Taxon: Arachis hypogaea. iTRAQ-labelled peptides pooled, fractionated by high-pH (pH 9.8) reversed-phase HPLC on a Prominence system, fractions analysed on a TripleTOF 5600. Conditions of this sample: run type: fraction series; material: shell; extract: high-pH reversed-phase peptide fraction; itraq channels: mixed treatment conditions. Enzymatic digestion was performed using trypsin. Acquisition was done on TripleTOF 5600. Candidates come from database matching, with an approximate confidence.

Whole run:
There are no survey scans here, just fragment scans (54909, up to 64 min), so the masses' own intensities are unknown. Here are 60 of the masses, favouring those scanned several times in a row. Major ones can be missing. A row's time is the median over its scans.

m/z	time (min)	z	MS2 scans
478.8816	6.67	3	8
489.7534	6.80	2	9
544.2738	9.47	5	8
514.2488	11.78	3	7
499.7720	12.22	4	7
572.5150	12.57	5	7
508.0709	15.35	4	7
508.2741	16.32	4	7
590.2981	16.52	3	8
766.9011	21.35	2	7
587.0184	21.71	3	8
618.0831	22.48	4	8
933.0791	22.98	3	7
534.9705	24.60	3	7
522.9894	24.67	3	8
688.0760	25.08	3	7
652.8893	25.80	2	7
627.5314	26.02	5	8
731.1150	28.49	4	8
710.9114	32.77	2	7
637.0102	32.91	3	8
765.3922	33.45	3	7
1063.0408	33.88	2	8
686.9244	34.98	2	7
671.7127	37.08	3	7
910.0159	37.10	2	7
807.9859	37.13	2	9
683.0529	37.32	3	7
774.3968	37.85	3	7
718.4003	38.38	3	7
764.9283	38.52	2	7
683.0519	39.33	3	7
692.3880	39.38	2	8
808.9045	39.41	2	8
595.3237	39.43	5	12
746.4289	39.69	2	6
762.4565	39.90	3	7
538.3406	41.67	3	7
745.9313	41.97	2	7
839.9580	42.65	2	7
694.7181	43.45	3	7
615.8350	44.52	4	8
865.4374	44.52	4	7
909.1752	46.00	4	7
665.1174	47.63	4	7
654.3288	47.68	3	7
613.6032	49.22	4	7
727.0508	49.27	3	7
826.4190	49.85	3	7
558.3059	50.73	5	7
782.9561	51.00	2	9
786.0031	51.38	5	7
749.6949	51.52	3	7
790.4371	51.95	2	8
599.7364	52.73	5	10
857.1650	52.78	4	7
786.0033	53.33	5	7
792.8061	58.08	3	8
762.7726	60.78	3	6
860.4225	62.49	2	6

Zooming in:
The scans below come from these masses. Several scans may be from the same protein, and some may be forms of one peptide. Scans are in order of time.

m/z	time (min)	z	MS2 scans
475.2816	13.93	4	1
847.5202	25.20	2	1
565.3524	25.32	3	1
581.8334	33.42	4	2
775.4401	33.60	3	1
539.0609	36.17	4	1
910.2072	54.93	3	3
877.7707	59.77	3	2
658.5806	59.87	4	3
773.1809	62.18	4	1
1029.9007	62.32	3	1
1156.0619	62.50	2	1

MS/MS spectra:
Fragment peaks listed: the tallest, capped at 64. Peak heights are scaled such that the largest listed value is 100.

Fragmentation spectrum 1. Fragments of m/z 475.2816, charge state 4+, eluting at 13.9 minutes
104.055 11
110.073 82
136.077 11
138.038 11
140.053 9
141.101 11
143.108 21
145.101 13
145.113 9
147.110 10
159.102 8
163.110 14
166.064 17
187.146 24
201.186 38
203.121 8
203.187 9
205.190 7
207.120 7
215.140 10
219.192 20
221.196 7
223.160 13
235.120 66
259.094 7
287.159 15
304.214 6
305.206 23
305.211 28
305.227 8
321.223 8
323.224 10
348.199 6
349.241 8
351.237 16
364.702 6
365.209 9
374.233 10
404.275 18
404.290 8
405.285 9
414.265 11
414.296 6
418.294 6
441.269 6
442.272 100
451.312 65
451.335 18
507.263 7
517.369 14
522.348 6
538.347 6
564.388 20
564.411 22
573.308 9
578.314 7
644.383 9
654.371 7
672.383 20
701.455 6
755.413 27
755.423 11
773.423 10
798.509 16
Fragment matches:
451.312: y1 +K[+304.2054]
564.411: y2 +I
701.455: y3 +H
351.237: y3^2
798.509: y4 +P
442.272: b1 +[+304.2054]-H
573.308: b2 +M
287.159: b2^2
672.383: b3 +V
773.423: b4 +T
654.371: b3-18
755.413: b4-18
644.383: a3
348.199: PHI internal
104.055: M immonium
110.073: H immonium
305.211: whole tag
Ranked matches:
- [+304.2054]-HMVTIVDPHIK[+304.2054] (0.99)

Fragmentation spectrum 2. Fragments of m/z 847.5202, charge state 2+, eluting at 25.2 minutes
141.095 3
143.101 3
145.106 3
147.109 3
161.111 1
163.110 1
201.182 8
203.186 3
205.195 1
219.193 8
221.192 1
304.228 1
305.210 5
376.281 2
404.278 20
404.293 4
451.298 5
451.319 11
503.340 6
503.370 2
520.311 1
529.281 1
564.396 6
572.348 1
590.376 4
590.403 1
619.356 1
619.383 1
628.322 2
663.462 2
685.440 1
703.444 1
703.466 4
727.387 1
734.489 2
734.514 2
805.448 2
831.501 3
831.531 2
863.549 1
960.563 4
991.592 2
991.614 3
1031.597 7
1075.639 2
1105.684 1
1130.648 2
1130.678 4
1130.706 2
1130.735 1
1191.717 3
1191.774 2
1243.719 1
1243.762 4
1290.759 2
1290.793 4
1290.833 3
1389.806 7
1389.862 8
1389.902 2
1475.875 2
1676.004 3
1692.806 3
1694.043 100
Fragment matches:
451.319: y1 +K[+304.2054]
564.396: y2 +I
663.462: y3 +V
734.514: y4 +A
863.549: y5 +E
991.614: y6 +Q
1191.717: y8 +SL
1290.793: y9 +V
404.278: b1 +[+304.2054]-V
503.340: b2 +V
590.376: b3 +S
703.466: b4 +L
831.531: b5 +Q
960.563: b6 +E
1031.597: b7 +A
1130.678: b8 +V
1243.762: b9 +I
376.281: a1
305.210: whole tag
Ranked matches:
- [+304.2054]-VVSLQEAVIK[+304.2054] (0.90)

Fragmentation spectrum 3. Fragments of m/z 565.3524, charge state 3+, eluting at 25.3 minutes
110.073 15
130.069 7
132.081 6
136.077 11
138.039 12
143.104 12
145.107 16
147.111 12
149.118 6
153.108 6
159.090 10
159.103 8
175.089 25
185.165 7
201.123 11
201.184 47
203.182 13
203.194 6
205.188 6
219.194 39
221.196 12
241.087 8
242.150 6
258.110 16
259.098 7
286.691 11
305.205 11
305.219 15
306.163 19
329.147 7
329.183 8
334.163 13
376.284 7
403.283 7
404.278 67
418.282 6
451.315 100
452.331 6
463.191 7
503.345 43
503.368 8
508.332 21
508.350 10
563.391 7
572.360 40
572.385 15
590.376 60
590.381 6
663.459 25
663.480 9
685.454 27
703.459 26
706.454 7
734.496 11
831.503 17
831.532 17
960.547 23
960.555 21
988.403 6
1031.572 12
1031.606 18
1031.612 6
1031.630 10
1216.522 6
The same neutral mass as scan 2, at another charge and at about the same time. The peaks in common include scan 2's b1, b2, b3, b4, b5, b6, b7 and y1.
Fragment matches:
451.315: y1 +K[+304.2054]
663.480: y3 +VI
734.496: y4 +A
404.278: b1 +[+304.2054]-V
503.345: b2 +V
590.381: b3 +S
703.459: b4 +L
831.532: b5 +Q
960.555: b6 +E
1031.606: b7 +A
572.360: b3-18
685.454: b4-18
376.284: a1
Ranked matches:
- [+304.2054]-VVSLQEAVIK[+304.2054] (0.99)

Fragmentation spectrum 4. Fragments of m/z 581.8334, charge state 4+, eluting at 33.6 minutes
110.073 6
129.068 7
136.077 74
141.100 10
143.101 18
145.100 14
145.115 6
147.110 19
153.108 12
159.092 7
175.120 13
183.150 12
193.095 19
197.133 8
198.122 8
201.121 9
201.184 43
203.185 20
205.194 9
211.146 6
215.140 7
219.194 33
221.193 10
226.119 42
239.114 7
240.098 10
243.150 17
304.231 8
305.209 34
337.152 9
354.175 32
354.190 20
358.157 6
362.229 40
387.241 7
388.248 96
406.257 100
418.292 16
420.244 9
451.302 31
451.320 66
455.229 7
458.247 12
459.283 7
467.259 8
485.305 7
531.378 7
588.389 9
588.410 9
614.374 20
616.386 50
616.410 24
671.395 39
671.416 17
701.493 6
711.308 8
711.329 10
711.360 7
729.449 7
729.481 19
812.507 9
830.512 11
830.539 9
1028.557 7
Fragment matches:
451.320: y1 +K[+304.2054]
614.374: y2 +Y
671.395: y3 +G
1028.557: y6 +EDI
406.257: b1 +[+304.2054]-T
616.386: b3 +PI
729.481: b4 +L
830.539: b5 +T
485.305: b2-18
812.507: b5-18
588.410: a3
354.175: PQQ internal
358.157: LED internal
467.259: PQQL internal
711.329: PQQLED internal
136.077: Y immonium
305.209: whole tag
Ranked matches:
- [+304.2054]-TPILTPQQLEDIGYK[+304.2054] (0.99)

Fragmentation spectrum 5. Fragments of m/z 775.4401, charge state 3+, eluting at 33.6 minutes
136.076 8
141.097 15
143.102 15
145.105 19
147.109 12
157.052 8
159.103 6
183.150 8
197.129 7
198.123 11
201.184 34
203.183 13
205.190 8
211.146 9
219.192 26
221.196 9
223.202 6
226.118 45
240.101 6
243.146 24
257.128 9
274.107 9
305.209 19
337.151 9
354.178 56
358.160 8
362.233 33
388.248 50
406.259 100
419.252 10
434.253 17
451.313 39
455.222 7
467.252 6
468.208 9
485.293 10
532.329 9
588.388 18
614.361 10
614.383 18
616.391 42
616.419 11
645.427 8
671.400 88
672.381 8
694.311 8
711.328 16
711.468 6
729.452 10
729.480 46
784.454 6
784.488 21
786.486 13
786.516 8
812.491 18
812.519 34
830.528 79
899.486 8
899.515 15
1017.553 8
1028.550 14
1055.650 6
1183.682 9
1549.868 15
Same neutral mass as scan 4, in a different charge state and at about the same time. The peaks in common include scan 4's b1, b3, b4, b5, y1, y2, y3 and y6.
Fragment matches:
451.313: y1 +K[+304.2054]
614.383: y2 +Y
671.400: y3 +G
784.488: y4 +I
899.515: y5 +D
1028.550: y6 +E
406.259: b1 +[+304.2054]-T
616.391: b3 +PI
729.480: b4 +L
830.528: b5 +T
1055.650: b7 +PQ
1183.682: b8 +Q
485.293: b2-18
711.468: b4-18
812.519: b5-18
198.123: PQ-28 internal
226.118: PQ internal
354.178: PQQ internal
358.160: LED internal
455.222: TPQQ internal
711.328: PQQLED internal
136.076: Y immonium
305.209: whole tag
Ranked matches:
- [+304.2054]-TPILTPQQLEDIGYK[+304.2054] (0.99)

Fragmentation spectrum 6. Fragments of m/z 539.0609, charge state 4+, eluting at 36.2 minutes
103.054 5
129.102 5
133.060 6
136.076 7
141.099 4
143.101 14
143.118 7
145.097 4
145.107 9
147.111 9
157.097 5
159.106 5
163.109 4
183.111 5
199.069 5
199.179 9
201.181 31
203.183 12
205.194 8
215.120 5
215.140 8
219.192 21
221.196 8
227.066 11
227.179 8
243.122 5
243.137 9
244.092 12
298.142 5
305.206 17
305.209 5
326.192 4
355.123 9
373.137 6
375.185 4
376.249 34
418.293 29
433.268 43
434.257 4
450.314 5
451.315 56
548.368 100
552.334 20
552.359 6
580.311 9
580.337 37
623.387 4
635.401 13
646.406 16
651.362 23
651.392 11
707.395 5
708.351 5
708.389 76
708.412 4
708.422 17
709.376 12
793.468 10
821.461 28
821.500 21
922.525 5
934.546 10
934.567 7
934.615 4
Fragment matches:
451.315: y1 +K[+304.2054]
548.368: y2 +P
635.401: y3 +S
376.249: b1 +[+304.2054]-A
433.268: b2 +G
580.337: b3 +F
708.389: b5 +AG
934.567: b7 +IL
244.092: DQ internal
305.209: whole tag
Ranked matches:
- [+304.2054]-AGFAGILLEDQVSPK[+304.2054] (0.99)

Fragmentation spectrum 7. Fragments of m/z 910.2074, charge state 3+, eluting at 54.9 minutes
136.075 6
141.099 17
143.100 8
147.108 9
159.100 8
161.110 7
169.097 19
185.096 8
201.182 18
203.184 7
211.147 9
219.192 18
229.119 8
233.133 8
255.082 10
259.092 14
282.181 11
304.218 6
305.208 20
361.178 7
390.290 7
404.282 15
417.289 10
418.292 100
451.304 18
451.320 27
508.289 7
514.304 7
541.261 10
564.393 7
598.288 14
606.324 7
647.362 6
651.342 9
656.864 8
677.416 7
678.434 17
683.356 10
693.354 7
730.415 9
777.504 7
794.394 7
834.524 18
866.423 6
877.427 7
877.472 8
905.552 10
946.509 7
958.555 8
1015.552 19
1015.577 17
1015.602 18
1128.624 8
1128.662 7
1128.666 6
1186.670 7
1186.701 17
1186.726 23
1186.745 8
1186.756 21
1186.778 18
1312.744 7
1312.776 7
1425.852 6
Fragment matches:
451.320: y1 +K[+304.2054]
564.393: y2 +I
678.434: y3 +N
777.504: y4 +V
834.524: y5 +G
905.552: y6 +A
1186.745: y9 +PAL
418.292: b1 +[+304.2054]-I
958.555: b7
1015.577: b8 +G
1128.662: b9 +L
1312.744: b11-18
1425.852: b12-18
282.181: PAL internal
541.261: PAGSLD internal
305.208: whole tag
Ranked matches:
- [+304.2054]-IPAGSLDGLTTIVPALAGVNIK[+304.2054] (0.90)

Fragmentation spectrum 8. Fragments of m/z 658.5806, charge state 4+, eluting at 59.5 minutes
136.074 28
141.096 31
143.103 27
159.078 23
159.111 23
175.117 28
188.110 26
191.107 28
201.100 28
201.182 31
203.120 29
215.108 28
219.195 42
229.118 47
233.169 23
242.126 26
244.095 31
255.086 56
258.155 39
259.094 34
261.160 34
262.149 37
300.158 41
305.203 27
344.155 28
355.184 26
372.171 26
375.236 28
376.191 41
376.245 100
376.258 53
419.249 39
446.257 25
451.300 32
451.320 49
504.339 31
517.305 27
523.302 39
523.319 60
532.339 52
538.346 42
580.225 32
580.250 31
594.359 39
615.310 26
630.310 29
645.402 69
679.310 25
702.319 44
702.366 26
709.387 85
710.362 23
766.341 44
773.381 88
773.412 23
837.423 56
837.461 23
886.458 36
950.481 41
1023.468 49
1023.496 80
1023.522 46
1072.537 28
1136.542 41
Fragment matches:
175.117: y1 +R
580.250: y4 +EEM[+15.9949]
679.310: y5 +V
766.341: y6 +S
1136.542: y10
376.245: b1 +[+304.2054]-A
523.319: b2 +F
594.359: b3 +A
709.387: b4 +D
1023.496: b8
258.155: y2-64
615.310: y5-64
773.381: y7-64
1072.537: y10-64
244.095: DAG internal
300.158: IDA internal
Ranked matches:
- [+304.2054]-AFADAGADVLFIDALASVEEM[+15.9949]R (0.90)

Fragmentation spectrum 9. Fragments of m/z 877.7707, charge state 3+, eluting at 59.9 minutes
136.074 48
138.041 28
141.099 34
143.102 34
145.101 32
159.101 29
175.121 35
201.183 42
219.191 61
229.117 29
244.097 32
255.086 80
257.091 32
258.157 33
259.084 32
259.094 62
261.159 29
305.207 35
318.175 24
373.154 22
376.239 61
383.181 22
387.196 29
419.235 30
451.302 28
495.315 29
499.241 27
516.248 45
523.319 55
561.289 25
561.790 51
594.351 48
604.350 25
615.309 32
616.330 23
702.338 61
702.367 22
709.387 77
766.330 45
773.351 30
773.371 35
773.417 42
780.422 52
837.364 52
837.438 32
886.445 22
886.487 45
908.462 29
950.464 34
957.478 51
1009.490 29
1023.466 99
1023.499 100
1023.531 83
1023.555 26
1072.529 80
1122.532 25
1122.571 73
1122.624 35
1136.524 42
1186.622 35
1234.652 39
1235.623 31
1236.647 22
Same neutral mass as scan 8, in a different charge state and at about the same time. The peaks in common include that scan's b2, b3, b4, b8, y1, y6 and y10.
Fragment matches:
175.121: y1 +R
766.330: y6
837.364: y7 +A
950.464: y8 +L
1136.524: y10 +DA
523.319: b2 +[+304.2054]-AF
594.351: b3 +A
709.387: b4 +D
780.422: b5 +A
837.438: b6 +G
908.462: b7 +A
1023.499: b8 +D
1122.571: b9 +V
258.157: y2-64
387.196: y3-64
615.309: y5-64
702.338: y6-64
773.371: y7-64
1072.529: y10-64
495.315: a2
Ranked matches:
- [+304.2054]-AFADAGADVLFIDALASVEEM[+15.9949]R (0.99)

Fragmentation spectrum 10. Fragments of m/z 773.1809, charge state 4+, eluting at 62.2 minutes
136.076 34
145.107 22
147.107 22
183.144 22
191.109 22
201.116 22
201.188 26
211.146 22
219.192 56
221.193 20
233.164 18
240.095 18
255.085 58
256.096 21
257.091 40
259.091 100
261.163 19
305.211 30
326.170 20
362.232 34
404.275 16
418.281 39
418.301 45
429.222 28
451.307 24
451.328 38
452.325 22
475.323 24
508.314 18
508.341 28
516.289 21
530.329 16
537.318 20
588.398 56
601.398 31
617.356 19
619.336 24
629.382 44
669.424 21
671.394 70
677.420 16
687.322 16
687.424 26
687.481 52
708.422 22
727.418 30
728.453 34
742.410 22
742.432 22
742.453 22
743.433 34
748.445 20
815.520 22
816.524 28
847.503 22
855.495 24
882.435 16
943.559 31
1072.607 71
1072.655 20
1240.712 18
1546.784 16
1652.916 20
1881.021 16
Fragment matches:
451.307: y1 +K[+304.2054]
508.341: y2 +G
671.394: y3 +Y
742.432: y4 +A
418.301: b1 +[+304.2054]-I
475.323: b2 +G
588.398: b3 +L
687.481: b4 +V
815.520: b5 +Q
1072.607: b7 +QE
1240.712: b9 +PA
136.076: Y immonium
305.211: whole tag
743.433: y4 13C
816.524: b5 13C
Ranked matches:
- [+304.2054]-IGLVQQEPALFAASIFENIAYGK[+304.2054] as its M+2 isotope (0.80)
- [+304.2054]-IGLVQQEPALFAASIFEN[+0.9840]IAYGK[+304.2054] as its M+1 isotope (0.05)
A deamidated peptide is hard to tell from a heavier isotope of the unmodified one.

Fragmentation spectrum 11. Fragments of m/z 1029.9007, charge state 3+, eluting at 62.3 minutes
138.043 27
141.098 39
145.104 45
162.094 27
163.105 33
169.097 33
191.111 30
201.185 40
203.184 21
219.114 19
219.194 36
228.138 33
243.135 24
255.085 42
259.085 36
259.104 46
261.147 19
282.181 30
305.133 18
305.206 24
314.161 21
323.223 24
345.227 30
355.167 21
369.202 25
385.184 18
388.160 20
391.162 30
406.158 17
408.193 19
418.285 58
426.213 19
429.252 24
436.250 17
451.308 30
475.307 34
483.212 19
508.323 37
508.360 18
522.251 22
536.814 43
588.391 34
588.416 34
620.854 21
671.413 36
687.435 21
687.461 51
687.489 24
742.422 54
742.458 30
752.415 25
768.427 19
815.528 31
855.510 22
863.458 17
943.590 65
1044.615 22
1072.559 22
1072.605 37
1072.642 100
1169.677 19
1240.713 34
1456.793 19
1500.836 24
Fragment matches:
451.308: y1 +K[+304.2054]
671.413: y3 +YG
742.422: y4 +A
855.510: y5 +I
475.307: b2 +[+304.2054]-IG
588.391: b3 +L
687.461: b4 +V
815.528: b5 +Q
943.590: b6 +Q
1072.642: b7 +E
1169.677: b8 +P
1240.713: b9 +A
1500.836: b11 +LF
282.181: PAL internal
391.162: FEN internal
Ranked matches:
- [+304.2054]-IGLVQQEPALFAASIFENIAYGK[+304.2054] (0.90)

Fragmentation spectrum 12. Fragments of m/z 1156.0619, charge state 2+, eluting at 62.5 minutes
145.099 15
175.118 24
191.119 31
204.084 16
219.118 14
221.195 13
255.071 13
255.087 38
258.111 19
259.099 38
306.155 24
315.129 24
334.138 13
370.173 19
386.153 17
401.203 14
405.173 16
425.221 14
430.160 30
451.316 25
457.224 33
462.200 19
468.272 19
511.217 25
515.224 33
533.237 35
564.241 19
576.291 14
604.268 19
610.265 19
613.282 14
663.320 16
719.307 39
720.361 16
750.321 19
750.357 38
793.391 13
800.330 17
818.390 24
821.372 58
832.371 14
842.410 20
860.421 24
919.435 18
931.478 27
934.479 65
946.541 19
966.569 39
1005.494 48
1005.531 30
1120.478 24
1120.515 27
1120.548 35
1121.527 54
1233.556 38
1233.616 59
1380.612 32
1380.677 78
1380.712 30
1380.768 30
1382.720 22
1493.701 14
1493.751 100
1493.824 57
Fragment matches:
175.118: y1 +R
306.155: y2 +M
564.241: y4 +EE
663.320: y5 +V
750.357: y6 +S
821.372: y7 +A
934.479: y8 +L
1005.494: y9 +A
1120.515: y10 +D
1233.616: y11 +I
1380.677: y12 +F
1493.751: y13 +L
1120.548: y21^2
405.173: b4
533.237: b6 +AG
604.268: b7 +A
719.307: b8 +D
515.224: b6-18
191.119: a2
315.129: ADAG internal
334.138: FAD internal
Ranked matches:
- AFADAGADVLFIDALASVEEMR (0.99)

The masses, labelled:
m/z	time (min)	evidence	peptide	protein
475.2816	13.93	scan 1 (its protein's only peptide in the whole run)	[+304.2054]-HMVTIVDPHIK[+304.2054]	Probable glucan 1,3-alpha-glucosidase (A0A444XX03) (rests on one peptide)
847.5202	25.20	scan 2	[+304.2054]-VVSLQEAVIK[+304.2054]	Uncharacterized protein (A0A445D9V5)
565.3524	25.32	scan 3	[+304.2054]-VVSLQEAVIK[+304.2054]	Uncharacterized protein (A0A445D9V5)
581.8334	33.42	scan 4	[+304.2054]-TPILTPQQLEDIGYK[+304.2054]	Uncharacterized protein (A0A445D9V5)
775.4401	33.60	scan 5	[+304.2054]-TPILTPQQLEDIGYK[+304.2054]	Uncharacterized protein (A0A445D9V5)
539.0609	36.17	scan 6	[+304.2054]-AGFAGILLEDQVSPK[+304.2054]	Uncharacterized protein (A0A445D9V5)
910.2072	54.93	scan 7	[+304.2054]-IPAGSLDGLTTIVPALAGVNIK[+304.2054]	Uncharacterized protein (A0A445D9V5)
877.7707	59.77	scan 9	[+304.2054]-AFADAGADVLFIDALASVEEM[+15.9949]R	Uncharacterized protein (A0A445D9V5)
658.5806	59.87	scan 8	[+304.2054]-AFADAGADVLFIDALASVEEM[+15.9949]R	Uncharacterized protein (A0A445D9V5)
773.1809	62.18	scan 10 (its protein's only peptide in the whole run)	[+304.2054]-IGLVQQEPALFAASIFENIAYGK[+304.2054] as its M+2 isotope (uncertain)	ABC transporter B family member (A0A445B394) (rests on one peptide)
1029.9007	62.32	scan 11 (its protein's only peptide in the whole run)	[+304.2054]-IGLVQQEPALFAASIFENIAYGK[+304.2054]	ABC transporter B family member (A0A445B394) (rests on one peptide)
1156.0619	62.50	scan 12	AFADAGADVLFIDALASVEEMR	Uncharacterized protein (A0A445D9V5)

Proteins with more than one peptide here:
- Scans 2, 3, 4, 5, 6, 7, 8, 9 and 12: 5 peptides of Uncharacterized protein (Ahy_A04g017068, A0A445D9V5). These scans cover residues 187-201, 211-220, 258-279, 301-315 and 389-410 of its 446 residues.